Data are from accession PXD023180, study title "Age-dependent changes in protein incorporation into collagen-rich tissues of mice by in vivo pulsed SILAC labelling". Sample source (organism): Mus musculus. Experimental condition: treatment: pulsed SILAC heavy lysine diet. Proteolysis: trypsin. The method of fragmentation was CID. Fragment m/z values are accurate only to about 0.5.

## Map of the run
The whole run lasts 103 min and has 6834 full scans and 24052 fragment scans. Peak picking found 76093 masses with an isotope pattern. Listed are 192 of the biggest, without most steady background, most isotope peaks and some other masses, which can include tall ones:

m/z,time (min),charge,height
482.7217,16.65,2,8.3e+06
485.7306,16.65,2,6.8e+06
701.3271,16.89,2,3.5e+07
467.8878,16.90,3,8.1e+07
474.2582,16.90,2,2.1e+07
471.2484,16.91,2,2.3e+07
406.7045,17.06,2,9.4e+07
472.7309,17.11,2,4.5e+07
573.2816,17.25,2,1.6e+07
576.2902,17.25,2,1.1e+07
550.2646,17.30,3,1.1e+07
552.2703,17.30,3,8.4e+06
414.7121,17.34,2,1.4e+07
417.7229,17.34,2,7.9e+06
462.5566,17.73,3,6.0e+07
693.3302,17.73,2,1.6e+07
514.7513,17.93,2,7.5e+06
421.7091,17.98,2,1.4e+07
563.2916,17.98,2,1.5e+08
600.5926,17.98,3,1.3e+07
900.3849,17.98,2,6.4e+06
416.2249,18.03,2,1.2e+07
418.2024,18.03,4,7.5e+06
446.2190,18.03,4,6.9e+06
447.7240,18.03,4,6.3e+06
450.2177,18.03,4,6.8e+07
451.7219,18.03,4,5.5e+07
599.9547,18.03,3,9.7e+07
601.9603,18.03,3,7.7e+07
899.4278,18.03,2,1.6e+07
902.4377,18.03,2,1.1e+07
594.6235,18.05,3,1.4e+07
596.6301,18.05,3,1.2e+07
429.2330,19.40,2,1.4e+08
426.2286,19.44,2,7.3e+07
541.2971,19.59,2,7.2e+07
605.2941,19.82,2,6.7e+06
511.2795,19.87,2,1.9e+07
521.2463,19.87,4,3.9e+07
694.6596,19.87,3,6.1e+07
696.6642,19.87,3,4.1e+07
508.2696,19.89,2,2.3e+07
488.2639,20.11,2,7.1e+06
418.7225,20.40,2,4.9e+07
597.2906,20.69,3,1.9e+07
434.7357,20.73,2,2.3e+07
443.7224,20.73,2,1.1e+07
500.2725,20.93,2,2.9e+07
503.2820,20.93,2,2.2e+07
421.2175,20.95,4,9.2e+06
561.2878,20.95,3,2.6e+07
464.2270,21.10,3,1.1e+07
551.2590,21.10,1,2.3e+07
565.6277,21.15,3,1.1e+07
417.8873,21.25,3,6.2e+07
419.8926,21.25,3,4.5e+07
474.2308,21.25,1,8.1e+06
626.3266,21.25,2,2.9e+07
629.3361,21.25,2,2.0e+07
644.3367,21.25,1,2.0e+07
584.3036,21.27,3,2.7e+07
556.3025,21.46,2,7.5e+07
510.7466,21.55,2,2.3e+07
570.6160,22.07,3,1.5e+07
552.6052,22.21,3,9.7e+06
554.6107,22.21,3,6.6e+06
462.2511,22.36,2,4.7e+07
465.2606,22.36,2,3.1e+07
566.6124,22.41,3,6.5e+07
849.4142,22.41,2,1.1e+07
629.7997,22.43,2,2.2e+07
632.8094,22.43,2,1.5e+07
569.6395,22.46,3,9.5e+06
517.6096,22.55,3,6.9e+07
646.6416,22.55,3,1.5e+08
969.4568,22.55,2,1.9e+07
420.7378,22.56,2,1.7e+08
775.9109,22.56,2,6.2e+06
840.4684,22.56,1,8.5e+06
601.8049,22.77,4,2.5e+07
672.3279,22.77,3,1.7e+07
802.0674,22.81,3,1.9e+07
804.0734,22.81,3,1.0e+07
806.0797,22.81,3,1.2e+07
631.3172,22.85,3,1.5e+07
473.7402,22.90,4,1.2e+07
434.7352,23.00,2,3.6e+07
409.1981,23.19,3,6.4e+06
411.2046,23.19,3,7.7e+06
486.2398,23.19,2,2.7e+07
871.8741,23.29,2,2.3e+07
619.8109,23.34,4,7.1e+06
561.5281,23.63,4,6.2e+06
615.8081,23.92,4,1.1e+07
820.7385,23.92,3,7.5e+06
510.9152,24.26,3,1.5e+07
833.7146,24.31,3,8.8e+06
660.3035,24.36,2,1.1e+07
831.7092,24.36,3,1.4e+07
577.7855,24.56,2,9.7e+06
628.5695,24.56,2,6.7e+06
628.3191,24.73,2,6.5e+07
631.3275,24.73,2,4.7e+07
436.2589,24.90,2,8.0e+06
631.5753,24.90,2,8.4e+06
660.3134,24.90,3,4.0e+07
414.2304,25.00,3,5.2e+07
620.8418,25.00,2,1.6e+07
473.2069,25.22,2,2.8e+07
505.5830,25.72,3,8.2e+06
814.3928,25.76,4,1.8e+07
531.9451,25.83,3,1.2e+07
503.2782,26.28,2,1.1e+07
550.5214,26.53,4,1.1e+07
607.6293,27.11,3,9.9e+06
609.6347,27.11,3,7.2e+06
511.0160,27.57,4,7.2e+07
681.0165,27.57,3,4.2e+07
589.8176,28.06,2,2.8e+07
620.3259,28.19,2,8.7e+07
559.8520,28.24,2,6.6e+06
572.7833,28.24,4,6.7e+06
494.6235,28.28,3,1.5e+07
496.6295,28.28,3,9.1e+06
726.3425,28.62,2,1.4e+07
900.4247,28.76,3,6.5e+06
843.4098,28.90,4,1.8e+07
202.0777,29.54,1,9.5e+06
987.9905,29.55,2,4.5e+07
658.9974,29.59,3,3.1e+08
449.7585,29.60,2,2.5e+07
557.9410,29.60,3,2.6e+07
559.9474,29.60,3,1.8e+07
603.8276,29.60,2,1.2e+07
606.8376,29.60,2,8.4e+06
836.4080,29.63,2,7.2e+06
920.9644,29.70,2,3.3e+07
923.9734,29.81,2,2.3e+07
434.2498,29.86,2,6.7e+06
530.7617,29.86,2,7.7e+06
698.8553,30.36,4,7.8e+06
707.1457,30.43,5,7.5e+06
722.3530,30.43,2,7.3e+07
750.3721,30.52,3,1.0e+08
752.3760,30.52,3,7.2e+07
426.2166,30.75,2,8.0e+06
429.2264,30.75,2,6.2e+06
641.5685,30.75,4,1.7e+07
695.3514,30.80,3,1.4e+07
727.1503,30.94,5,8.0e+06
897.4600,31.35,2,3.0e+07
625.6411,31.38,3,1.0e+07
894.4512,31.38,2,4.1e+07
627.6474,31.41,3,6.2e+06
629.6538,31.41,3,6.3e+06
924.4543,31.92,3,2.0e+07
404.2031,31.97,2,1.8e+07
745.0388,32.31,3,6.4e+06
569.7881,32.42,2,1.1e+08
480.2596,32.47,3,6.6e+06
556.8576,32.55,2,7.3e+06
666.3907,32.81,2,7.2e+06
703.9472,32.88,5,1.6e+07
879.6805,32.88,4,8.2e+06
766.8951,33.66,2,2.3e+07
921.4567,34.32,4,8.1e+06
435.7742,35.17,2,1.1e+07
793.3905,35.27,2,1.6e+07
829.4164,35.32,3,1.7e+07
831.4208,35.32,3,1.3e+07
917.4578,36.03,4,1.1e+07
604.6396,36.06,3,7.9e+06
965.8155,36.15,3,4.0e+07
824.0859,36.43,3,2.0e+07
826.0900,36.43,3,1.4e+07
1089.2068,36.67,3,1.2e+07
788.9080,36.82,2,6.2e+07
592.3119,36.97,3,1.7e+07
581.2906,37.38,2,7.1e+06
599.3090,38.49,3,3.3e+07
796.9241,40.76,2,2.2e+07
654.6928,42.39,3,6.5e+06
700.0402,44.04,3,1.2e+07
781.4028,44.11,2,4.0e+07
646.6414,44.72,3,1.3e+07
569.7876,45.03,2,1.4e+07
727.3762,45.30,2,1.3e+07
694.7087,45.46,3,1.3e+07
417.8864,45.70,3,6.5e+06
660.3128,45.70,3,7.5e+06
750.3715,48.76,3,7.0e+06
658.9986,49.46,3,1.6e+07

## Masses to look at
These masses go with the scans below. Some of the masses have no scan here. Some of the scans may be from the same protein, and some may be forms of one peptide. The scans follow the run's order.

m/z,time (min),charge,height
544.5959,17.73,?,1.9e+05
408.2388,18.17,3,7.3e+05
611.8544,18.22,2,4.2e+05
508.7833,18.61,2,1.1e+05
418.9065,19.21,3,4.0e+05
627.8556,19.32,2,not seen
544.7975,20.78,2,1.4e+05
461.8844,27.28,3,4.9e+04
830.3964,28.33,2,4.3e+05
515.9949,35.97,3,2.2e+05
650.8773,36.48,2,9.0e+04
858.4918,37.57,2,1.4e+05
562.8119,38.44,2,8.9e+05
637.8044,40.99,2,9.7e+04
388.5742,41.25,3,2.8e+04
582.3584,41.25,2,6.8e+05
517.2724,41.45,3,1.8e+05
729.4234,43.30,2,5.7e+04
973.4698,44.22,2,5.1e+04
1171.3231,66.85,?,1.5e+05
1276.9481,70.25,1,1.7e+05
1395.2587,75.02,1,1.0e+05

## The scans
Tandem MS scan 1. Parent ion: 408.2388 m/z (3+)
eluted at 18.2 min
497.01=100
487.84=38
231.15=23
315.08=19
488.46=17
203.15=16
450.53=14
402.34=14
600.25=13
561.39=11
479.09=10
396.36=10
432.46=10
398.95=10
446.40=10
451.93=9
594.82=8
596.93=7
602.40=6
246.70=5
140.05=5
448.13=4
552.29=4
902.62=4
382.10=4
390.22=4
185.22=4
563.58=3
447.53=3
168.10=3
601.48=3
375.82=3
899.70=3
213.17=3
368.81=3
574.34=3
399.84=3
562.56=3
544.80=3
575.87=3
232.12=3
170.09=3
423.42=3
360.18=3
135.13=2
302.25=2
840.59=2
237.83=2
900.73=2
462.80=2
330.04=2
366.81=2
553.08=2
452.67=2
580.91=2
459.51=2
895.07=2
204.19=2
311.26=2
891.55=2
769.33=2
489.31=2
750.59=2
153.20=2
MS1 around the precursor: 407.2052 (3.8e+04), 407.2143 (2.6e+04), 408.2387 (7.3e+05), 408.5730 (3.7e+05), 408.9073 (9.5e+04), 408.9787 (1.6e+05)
Rank 1: TEELEEAK(+6)K(+6)K(+6)
Match probability: 99%
From: Myosin-4 (Myh4, Q5SX39) (or a close relative)
Labelled peaks:
  203.15 a2
  213.17 b2-H2O
  231.15 b2
  360.18 b3
  375.82 y6^2+
  432.46 y7^2+
  487.84 y8-H2O^2+
  497.01 y8^2+
  561.39 y9^2+
  602.40 b5

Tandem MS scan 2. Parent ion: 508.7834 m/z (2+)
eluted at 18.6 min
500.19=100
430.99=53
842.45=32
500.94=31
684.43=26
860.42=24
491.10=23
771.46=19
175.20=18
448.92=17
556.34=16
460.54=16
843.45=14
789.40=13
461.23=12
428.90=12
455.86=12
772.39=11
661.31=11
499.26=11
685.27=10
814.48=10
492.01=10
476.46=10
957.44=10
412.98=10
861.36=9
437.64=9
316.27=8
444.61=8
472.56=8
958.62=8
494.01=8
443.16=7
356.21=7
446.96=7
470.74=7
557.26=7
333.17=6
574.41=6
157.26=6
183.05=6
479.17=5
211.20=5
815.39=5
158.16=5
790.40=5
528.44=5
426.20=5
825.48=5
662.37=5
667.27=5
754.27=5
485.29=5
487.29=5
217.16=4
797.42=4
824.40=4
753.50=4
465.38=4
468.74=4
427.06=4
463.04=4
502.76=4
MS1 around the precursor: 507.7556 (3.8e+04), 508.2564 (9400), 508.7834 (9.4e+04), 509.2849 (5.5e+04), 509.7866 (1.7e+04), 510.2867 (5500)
Rank 1: RAQSLQSAR
Match probability: 99%
From: Periplakin (Ppl, Q9R269)
Labelled peaks:
  175.20 y1
  211.20 b2-NH3
  333.17 y3
  356.21 b3
  426.20 b4-NH3
  430.99 y8^2+
  461.23 y4
  500.19 parent-H2O^2+
  556.34 b5
  574.41 y5
  661.31 y6
  662.37 y6 isotope
  667.27 b6-NH3
  684.43 b6
  685.27 b6 isotope
  753.50 b7-H2O
  771.46 b7
  789.40 y7
  790.40 y7 isotope
  814.48 a8
  824.40 b8-H2O
  825.48 b8-NH3
  842.45 b8
  860.42 y8
  861.36 y8 isotope

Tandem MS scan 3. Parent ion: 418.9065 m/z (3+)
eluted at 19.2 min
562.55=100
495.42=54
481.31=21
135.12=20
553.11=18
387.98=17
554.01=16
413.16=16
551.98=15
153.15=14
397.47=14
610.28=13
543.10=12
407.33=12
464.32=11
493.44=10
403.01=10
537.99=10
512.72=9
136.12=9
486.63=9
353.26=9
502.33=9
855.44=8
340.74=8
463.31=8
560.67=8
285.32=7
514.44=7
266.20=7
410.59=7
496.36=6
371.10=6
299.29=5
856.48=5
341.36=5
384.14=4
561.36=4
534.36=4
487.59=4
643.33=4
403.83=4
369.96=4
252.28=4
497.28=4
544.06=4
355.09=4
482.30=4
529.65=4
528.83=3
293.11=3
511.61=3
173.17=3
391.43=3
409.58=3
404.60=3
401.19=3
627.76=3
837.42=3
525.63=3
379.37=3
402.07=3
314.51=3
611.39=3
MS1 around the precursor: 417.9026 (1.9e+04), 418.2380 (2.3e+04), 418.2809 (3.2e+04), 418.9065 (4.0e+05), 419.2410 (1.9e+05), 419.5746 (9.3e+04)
Rank 1: MK(+6)K(+6)NMEQTVK(+6)
Match probability: 99%
From: Myosin-4 (Myh4, Q5SX39) (or a close relative)
Labelled peaks:
  135.12 y1-H2O
  153.15 y1
  252.28 y2
  266.20 b2
  353.26 y3
  387.98 b6^2+
  413.16 parent-H2O^3+
  463.31 y4-H2O
  464.32 y4-NH3
  481.31 y4
  482.30 y4 isotope
  493.44 b8-H2O^2+
  495.42 y8^2+
  502.33 b8^2+
  514.44 b4
  551.98 b9^2+
  562.55 y9^2+
  610.28 y5
  611.39 y5 isotope
  837.42 y7-H2O
  855.44 y7
  856.48 y7 isotope

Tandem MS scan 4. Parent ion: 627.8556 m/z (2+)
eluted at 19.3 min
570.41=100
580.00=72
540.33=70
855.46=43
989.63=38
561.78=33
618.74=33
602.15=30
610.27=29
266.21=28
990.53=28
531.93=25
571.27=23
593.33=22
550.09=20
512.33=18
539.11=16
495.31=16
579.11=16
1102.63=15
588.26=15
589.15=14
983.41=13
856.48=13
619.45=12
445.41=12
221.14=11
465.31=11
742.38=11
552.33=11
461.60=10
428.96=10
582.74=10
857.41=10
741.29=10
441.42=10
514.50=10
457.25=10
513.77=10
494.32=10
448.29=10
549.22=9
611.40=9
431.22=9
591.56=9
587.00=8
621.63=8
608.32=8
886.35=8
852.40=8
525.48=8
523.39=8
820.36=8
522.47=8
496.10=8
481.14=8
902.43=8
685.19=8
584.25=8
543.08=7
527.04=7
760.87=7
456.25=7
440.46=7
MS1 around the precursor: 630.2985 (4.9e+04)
Same neutral mass as scan 3, in a different charge state and at about the same time. The peaks in common include scan 3's b2, b4, y5, y7 and y8^2+.
Rank 1: MK(+6)K(+6)NMEQTVK(+6)
Match probability: 99%
From: Myosin-4 (Myh4, Q5SX39) (or a close relative)
Labelled peaks:
  266.21 b2
  495.31 y8^2+
  514.50 b4
  593.33 y5-NH3
  610.27 y5
  611.40 y5 isotope
  618.74 parent-H2O^2+
  741.29 y6
  855.46 y7
  856.48 y7 isotope
  902.43 b7
  989.63 y8
  990.53 y8 isotope
  1102.63 b9

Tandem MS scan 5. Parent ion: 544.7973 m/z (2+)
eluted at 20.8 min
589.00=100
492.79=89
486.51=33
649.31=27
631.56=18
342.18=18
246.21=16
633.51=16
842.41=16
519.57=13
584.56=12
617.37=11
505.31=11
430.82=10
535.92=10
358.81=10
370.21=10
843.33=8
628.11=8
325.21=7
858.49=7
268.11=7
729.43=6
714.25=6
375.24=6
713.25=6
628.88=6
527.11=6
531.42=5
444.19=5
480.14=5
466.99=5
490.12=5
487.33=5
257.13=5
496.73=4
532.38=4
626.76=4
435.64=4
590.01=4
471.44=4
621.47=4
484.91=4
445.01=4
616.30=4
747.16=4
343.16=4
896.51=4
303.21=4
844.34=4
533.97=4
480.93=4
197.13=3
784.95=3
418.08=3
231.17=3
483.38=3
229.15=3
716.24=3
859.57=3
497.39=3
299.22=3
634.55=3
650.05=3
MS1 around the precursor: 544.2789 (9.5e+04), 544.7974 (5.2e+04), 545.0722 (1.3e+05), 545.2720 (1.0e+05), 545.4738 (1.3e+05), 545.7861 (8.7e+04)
Rank 1: TEELEEAK(+6)K(+6)
Match probability: 55%
Could also be: none of these 45%
From: Myosin-4 (Myh4, Q5SX39) (or a close relative), if the peptide is right
Labelled peaks:
  231.17 b2
  342.18 b3-H2O
  535.92 parent-H2O^2+
  616.30 y5
  713.25 b6-H2O
  729.43 y6
  858.49 y7
  859.57 y7 isotope

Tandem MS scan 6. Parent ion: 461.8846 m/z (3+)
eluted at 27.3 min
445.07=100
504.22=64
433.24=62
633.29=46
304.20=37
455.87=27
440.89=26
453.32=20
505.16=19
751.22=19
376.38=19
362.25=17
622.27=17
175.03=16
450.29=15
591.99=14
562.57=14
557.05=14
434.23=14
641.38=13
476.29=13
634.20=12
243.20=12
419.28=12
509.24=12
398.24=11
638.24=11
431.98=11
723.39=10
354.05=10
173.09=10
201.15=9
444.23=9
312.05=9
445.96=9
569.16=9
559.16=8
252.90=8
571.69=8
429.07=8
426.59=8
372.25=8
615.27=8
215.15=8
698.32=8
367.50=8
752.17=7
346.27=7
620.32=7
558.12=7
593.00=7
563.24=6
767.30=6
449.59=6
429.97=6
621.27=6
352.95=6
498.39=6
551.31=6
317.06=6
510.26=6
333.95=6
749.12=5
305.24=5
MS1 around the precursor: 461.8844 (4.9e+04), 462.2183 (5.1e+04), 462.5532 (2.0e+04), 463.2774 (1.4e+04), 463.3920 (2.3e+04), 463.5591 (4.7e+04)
Rank 1: IQ(deam)HELEEAEER
Match probability: 50%
Could also be: LQ(deam)HELEEAEER 50%
From: Myosin-4 (Myh4, Q5SX39) (or a close relative)
Labelled peaks (first sequence):
  175.03 y1
  215.15 a2
  243.20 b2
  304.20 y2
  317.06 y5^2+
  376.38 b6^2+
  433.24 y3
  434.23 y3 isotope
  440.89 b7^2+
  476.29 b8^2+
  504.22 y4
  505.16 y4 isotope
  509.24 b4
  615.27 y5-H2O
  622.27 b5
  633.29 y5
  634.20 y5 isotope

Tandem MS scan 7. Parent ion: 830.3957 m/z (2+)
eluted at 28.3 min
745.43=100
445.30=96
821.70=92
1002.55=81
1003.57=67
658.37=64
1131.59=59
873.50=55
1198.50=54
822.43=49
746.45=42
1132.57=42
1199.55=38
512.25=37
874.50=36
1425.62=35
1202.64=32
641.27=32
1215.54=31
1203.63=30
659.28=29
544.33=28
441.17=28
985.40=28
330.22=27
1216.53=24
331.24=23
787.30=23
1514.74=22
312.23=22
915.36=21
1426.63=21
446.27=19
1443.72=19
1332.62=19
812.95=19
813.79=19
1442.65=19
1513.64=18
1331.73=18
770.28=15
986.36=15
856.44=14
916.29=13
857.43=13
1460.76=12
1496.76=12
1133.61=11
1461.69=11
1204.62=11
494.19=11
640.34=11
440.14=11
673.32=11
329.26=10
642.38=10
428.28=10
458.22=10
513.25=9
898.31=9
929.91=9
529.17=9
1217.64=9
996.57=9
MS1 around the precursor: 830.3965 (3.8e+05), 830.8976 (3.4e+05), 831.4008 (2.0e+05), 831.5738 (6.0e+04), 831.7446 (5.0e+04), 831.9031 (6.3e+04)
Rank 1: QAEEAEEQSNVNLAK
Match probability: 99%
From: Myosin-4 (Myh4, Q5SX39) (or a close relative)
Labelled peaks:
  312.23 b3-NH3
  329.26 b3
  331.24 y3
  428.28 y4-NH3 or y8-H2O^2+
  440.14 b4-H2O
  441.17 b4-NH3
  445.30 y4
  446.27 y4 isotope
  458.22 b4
  512.25 b5-NH3
  513.25 b5-NH3 isotope
  529.17 b5
  544.33 y5
  640.34 b6-H2O or y6-H2O
  641.27 b6-NH3
  642.38 b6-NH3 isotope
  658.37 y6
  659.28 y6 isotope
  745.43 y7
  746.45 y7 isotope
  770.28 b7-NH3
  787.30 b7
  821.70 parent-H2O^2+
  856.44 y8-NH3
  873.50 y8
  874.50 y8 isotope
  898.31 b8-NH3
  915.36 b8
  916.29 b8 isotope
  985.40 b9-NH3
  986.36 b9-NH3 isotope
  1002.55 y9
  1131.59 y10
  1132.57 y10 isotope
  1198.50 b11-NH3
  1199.55 b11-NH3 isotope
  1202.64 y11
  1203.63 y11 isotope
  1215.54 b11
  1216.53 b11 isotope
  1331.73 y12
  1425.62 b13-NH3
  1426.63 b13-NH3 isotope
  1442.65 b13
  1443.72 y13-NH3
  1460.76 y13
  1461.69 y13 isotope
  1496.76 b14-NH3
  1513.64 b14
  1514.74 y14-NH3

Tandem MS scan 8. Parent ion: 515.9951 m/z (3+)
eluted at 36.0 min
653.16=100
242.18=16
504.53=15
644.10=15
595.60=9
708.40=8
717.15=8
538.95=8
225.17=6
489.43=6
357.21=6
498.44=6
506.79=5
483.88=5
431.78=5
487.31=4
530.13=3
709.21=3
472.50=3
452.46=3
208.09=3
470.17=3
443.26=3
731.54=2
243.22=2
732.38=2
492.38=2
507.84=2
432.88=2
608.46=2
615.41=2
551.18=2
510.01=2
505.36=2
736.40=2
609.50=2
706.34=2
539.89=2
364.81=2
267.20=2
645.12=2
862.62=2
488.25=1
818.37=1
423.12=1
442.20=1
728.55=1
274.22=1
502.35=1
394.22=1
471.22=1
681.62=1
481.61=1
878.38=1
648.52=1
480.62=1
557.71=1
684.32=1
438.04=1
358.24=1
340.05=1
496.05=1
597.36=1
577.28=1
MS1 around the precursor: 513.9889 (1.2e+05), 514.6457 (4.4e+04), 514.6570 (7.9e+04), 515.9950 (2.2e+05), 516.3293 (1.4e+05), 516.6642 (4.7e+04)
Rank 1: LQDLVDK(+6)LQTK(+6)VK(+6)
Match probability: 99%
From: Myosin-4 (Myh4, Q5SX39)
Labelled peaks:
  225.17 b2-NH3
  242.18 b2
  357.21 b3
  358.24 b3 isotope
  431.78 y7^2+
  470.17 b4
  487.31 y4
  488.25 y4 isotope
  489.43 y8^2+
  538.95 y9^2+
  595.60 y10^2+
  644.10 y11-H2O^2+
  653.16 y11^2+
  708.40 y12-NH3^2+ or y12-H2O^2+
  717.15 y12^2+

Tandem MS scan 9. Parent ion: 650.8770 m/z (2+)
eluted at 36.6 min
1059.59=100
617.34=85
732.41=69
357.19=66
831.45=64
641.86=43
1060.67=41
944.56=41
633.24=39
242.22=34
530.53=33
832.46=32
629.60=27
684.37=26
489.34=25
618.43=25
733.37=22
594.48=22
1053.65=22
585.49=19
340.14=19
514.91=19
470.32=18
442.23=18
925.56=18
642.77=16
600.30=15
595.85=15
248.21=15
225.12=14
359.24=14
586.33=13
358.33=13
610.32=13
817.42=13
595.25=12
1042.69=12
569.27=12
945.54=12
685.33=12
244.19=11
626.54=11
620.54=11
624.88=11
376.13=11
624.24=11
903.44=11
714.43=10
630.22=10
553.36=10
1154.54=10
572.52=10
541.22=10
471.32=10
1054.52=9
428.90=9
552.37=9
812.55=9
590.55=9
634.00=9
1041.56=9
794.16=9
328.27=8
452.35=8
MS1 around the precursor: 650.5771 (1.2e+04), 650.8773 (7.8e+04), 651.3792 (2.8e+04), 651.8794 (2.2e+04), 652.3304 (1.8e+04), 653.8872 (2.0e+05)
Against scan 8, this peptide measures about 245.22 Da lighter. The peaks in common include that scan's b2, b3 and b4. Moved by the same mass, divided by the ion's charge: that scan's y11^2+ to 530.53 (y9^2+ here), y12^2+ to 594.48 (y10^2+ here).
Rank 1: LQDLVDKLQTK
Match probability: 99%
From: Myosin-4 (Myh4, Q5SX39)
Labelled peaks:
  225.12 b2-NH3
  242.22 b2
  248.21 y2
  340.14 b3-NH3
  357.19 b3
  358.33 b3 isotope
  359.24 y3-NH3
  376.13 y3
  442.23 a4
  452.35 b4-H2O
  470.32 b4
  489.34 y4
  530.53 y9^2+
  552.37 b5-NH3
  569.27 b5
  594.48 y10^2+
  617.34 y5
  618.43 y5 isotope
  641.86 parent-H2O^2+
  684.37 b6
  685.33 b6 isotope
  714.43 y6-H2O
  732.41 y6
  733.37 y6 isotope
  812.55 b7
  831.45 y7
  832.46 y7 isotope
  925.56 b8
  944.56 y8
  945.54 y8 isotope
  1041.56 y9-H2O
  1053.65 b9
  1054.52 b9 isotope
  1059.59 y9
  1060.67 y9 isotope
  1154.54 b10

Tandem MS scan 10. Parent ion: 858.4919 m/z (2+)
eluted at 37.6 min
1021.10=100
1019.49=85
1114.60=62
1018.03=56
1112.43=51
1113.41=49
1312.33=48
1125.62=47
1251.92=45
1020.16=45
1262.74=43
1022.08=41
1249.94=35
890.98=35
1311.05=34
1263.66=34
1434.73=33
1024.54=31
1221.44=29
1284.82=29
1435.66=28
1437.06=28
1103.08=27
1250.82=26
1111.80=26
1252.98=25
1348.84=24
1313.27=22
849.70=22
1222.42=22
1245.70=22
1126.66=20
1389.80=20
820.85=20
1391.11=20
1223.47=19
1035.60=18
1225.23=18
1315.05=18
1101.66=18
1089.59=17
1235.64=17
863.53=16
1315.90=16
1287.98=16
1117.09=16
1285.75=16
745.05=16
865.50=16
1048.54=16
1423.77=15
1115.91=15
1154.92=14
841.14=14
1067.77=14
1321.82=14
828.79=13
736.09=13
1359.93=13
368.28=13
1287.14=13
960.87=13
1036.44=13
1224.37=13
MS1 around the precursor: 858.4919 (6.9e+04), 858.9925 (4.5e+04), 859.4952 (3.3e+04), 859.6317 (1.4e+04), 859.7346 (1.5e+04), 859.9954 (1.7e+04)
Rank 1: VQLLHTQNTSLINTK(+6)
Match probability: 80%
Could also be: none of these 20%
From: Myosin-4 (Myh4, Q5SX39) (or a close relative), if the peptide is right
Labelled peaks:
  368.28 y3
  745.05 y13^2+
  849.70 parent-H2O^2+
  1024.54 y9
  1035.60 b9
  1036.44 b9 isotope
  1125.62 y10
  1126.66 y10 isotope
  1235.64 b11
  1245.70 y11-NH3
  1262.74 y11
  1263.66 y11 isotope
  1348.84 b12

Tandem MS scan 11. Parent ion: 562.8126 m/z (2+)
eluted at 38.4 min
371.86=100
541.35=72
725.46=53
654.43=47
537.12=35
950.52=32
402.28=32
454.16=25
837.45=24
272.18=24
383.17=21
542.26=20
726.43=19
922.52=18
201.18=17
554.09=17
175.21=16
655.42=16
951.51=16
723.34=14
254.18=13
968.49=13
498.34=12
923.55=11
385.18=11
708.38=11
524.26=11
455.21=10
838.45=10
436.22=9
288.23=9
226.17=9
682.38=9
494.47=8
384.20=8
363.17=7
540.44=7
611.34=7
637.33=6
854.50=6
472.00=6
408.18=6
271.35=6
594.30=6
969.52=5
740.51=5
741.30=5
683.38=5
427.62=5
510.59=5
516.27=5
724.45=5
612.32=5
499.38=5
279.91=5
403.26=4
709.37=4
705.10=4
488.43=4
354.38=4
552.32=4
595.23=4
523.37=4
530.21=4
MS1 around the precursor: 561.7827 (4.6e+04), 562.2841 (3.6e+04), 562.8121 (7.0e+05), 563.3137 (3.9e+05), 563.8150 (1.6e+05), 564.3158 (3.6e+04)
Rank 1: (pyro)-QAAEAIRNLR
Match probability: 99%
From: Myosin-4 (Myh4, Q5SX39)
Labelled peaks:
  175.21 y1
  226.17 a3
  254.18 b3
  288.23 y2
  371.86 y6^2+
  383.17 b4
  385.18 y3-NH3
  402.28 y3
  403.26 y3 isotope
  436.22 b5-H2O
  454.16 b5
  455.21 b5 isotope
  472.00 y8^2+
  498.34 y9-H2O^2+
  540.44 y4-H2O
  541.35 y4-NH3
  542.26 y4-NH3 isotope
  554.09 parent-H2O^2+
  654.43 y5-NH3
  655.42 y5-NH3 isotope
  723.34 b7
  725.46 y6-NH3
  726.43 y6-NH3 isotope
  837.45 b8
  838.45 b8 isotope
  854.50 y7-NH3
  922.52 a9
  950.52 b9
  951.51 b9 isotope

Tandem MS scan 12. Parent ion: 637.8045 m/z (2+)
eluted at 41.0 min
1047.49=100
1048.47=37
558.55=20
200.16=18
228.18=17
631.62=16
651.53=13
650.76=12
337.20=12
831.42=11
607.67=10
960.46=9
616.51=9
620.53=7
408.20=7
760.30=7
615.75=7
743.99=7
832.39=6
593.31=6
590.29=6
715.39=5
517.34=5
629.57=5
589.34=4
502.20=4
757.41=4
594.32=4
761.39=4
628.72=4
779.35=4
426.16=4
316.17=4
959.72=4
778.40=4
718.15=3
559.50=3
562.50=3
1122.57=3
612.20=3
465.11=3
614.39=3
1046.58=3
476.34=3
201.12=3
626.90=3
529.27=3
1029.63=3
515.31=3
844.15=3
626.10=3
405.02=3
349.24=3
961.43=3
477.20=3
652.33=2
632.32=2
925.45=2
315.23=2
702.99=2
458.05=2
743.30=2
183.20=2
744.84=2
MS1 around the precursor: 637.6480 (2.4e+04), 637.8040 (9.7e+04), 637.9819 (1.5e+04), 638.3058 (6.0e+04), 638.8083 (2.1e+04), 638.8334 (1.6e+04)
Rank 1: NISEAEEWYK(+6)
Match probability: 99%
From: Desmin (Des, P31001)
Labelled peaks:
  200.16 a2
  228.18 b2
  315.23 b3
  316.17 y2
  426.16 b4-H2O
  502.20 y3
  515.31 b5
  614.39 y4-NH3
  743.30 y5-NH3
  760.30 y5
  761.39 y5 isotope
  831.42 y6
  832.39 y6 isotope
  960.46 y7
  961.43 y7 isotope
  1047.49 y8
  1048.47 y8 isotope
  1122.57 b9

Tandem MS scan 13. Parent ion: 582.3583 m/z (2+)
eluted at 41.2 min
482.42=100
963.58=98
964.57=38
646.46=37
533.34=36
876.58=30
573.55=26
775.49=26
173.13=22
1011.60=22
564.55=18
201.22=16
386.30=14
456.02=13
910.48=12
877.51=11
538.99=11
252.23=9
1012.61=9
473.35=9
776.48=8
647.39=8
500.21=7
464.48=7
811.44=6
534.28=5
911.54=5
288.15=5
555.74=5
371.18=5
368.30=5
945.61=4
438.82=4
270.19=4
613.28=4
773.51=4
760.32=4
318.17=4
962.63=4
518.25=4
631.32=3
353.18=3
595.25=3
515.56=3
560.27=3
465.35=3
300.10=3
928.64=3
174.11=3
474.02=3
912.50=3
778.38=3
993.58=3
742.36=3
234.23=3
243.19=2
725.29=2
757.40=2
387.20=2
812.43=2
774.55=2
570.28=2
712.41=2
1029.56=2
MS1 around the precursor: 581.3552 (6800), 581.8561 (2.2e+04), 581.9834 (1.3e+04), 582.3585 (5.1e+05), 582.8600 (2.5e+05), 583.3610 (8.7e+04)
Rank 1: SLSTELFK(+6)VK(+6)
Match probability: 99%
From: Myosin-4 (Myh4, Q5SX39)
Labelled peaks:
  173.13 a2
  201.22 b2
  234.23 y2-H2O
  252.23 y2
  270.19 b3-H2O
  288.15 b3
  368.30 y3-H2O
  371.18 b4-H2O
  386.30 y3
  387.20 y3 isotope
  438.82 y7^2+
  473.35 y8-H2O^2+
  482.42 y8^2+
  500.21 b5-H2O
  518.25 b5
  533.34 y4
  534.28 y4 isotope
  538.99 y9^2+
  573.55 parent-H2O^2+
  613.28 b6-H2O
  631.32 b6
  646.46 y5
  647.39 y5 isotope
  757.40 y6-H2O
  760.32 b7-H2O
  775.49 y6
  776.48 y6 isotope
  778.38 b7
  876.58 y7
  877.51 y7 isotope
  912.50 b8
  945.61 y8-H2O
  963.58 y8
  964.57 y8 isotope
  993.58 b9-H2O
  1011.60 b9
  1012.61 b9 isotope

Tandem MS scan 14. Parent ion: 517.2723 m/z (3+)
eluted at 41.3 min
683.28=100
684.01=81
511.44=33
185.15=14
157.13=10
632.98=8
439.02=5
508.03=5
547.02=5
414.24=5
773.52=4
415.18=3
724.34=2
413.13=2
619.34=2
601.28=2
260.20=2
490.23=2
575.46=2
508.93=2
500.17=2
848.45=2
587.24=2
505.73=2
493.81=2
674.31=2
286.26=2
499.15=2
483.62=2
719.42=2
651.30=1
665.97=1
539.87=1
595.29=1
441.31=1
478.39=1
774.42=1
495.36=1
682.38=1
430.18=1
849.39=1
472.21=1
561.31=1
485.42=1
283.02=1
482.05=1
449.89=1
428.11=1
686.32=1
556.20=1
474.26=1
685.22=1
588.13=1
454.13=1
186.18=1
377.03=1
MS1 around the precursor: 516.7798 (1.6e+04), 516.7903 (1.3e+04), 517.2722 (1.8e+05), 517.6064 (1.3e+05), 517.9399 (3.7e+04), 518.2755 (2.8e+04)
Rank 1: AITDAAMM(ox)AEELK(+6)K(+6)
Match probability: 65%
Could also be: AITDAAM(ox)MAEELK(+6)K(+6) 5%; none of these 30%
From: Myosin-4 (Myh4, Q5SX39) (or a close relative), if the peptide is right
Labelled peaks (first sequence):
  157.13 a2
  185.15 b2
  439.02 y7^2+
  575.46 y10^2+
  683.28 y12^2+

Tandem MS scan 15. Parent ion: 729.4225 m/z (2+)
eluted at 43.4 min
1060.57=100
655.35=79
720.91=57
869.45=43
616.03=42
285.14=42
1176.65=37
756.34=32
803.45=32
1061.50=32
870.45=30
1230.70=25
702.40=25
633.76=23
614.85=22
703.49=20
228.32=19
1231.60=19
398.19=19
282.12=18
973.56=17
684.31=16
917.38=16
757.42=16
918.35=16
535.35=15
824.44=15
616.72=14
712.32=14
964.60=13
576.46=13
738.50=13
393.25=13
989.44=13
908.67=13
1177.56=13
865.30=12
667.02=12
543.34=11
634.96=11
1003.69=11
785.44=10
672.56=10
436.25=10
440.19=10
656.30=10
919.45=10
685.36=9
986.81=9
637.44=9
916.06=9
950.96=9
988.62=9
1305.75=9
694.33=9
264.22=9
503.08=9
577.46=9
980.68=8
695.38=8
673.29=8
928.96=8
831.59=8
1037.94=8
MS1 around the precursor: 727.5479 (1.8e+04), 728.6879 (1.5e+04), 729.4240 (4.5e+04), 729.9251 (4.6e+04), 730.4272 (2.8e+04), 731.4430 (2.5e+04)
Rank 1: NLGIGK(+6)ITPFEEK(+6)
Match probability: 99%
From: Malate dehydrogenase, mitochondrial (Mdh2, P08249)
Labelled peaks:
  282.12 y2
  285.14 b3
  398.19 b4
  616.03 y11^2+
  655.35 y5
  656.30 y5 isotope
  672.56 y12^2+
  702.40 b7
  756.34 y6
  757.42 y6 isotope
  785.44 b8-H2O
  803.45 b8
  869.45 y7
  870.45 y7 isotope
  1003.69 y8
  1060.57 y9
  1061.50 y9 isotope
  1176.65 b11
  1177.56 b11 isotope
  1230.70 y11
  1231.60 y11 isotope
  1305.75 b12

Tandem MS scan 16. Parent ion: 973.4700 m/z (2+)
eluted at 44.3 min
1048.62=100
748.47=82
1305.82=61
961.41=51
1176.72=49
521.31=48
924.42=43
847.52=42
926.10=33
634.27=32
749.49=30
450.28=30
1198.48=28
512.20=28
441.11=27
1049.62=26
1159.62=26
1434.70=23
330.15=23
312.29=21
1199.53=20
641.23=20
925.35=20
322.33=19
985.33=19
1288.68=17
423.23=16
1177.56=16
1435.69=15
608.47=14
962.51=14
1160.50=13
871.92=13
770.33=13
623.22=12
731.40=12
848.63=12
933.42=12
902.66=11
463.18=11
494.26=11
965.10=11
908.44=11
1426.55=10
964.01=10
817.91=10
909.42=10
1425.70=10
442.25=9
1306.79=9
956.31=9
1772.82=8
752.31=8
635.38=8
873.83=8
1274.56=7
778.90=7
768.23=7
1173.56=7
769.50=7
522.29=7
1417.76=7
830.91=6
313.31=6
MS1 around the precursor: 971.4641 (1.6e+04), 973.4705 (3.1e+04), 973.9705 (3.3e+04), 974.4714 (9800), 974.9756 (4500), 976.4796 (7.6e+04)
Rank 1: (pyro)-QAEEAEEQSNVNLAKFR
Match probability: 99%
From: Myosin-4 (Myh4, Q5SX39) (or a close relative)
Labelled peaks:
  322.33 y2
  423.23 b4-H2O
  441.11 b4
  442.25 b4 isotope
  450.28 y3
  494.26 b5-H2O
  512.20 b5
  521.31 y4
  522.29 y4 isotope
  623.22 b6-H2O
  634.27 y5
  635.38 y5 isotope
  641.23 b6
  731.40 y6-NH3
  748.47 y6
  749.49 y6 isotope
  752.31 b7-H2O
  770.33 b7
  817.91 y14^2+
  847.52 y7
  848.63 y7 isotope
  961.41 y8
  962.51 y8 isotope
  985.33 b9
  1048.62 y9
  1049.62 y9 isotope
  1159.62 y10-NH3
  1160.50 y10-NH3 isotope
  1176.72 y10
  1177.56 y10 isotope
  1198.48 b11
  1199.53 b11 isotope
  1288.68 y11-NH3
  1305.82 y11
  1306.79 y11 isotope
  1417.76 y12-NH3
  1425.70 b13
  1426.55 b13 isotope
  1434.70 y12
  1435.69 y12 isotope

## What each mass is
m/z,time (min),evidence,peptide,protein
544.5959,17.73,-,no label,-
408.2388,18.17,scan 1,TEELEEAK(+6)K(+6)K(+6),Myh4 (or a close relative)
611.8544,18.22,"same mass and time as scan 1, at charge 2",TEELEEAK(+6)K(+6)K(+6),Myh4 (or a close relative)
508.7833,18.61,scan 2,RAQSLQSAR,Ppl
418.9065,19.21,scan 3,MK(+6)K(+6)NMEQTVK(+6),Myh4 (or a close relative)
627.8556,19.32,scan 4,MK(+6)K(+6)NMEQTVK(+6),Myh4 (or a close relative)
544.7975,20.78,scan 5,TEELEEAK(+6)K(+6) (uncertain),"Myh4 (or a close relative), if the peptide is right"
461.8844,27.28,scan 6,IQ(deam)HELEEAEER (I or L uncertain),Myh4 (or a close relative)
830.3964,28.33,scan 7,QAEEAEEQSNVNLAK,Myh4 (or a close relative)
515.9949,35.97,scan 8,LQDLVDK(+6)LQTK(+6)VK(+6),Myh4
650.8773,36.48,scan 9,LQDLVDKLQTK,Myh4
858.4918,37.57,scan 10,VQLLHTQNTSLINTK(+6) (uncertain),"Myh4 (or a close relative), if the peptide is right"
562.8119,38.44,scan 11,(pyro)-QAAEAIRNLR,Myh4
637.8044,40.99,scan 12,NISEAEEWYK(+6),Des
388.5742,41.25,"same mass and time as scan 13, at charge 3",SLSTELFK(+6)VK(+6),Myh4
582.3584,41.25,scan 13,SLSTELFK(+6)VK(+6),Myh4
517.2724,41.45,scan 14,AITDAAMM(ox)AEELK(+6)K(+6) (uncertain),"Myh4 (or a close relative), if the peptide is right"
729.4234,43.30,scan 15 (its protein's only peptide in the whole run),NLGIGK(+6)ITPFEEK(+6),Mdh2 (rests on one peptide)
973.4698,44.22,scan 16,(pyro)-QAEEAEEQSNVNLAKFR,Myh4 (or a close relative)
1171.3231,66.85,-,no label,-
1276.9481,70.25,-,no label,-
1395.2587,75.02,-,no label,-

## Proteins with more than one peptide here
- Scans 1, 3, 4, 6, 7, 8, 9, 11, 13 and 16: 9 peptides of Myosin-4 (Myh4, Q5SX39). These scans cover residues 1387-1396, 1480-1489, 1639-1648, 1786-1795, 1868-1880, 1885-1901 and 1903-1913 of its 1939 residues. 5 of the peptides could also come from a close relative. Scans 5, 10 and 14 may belong here too.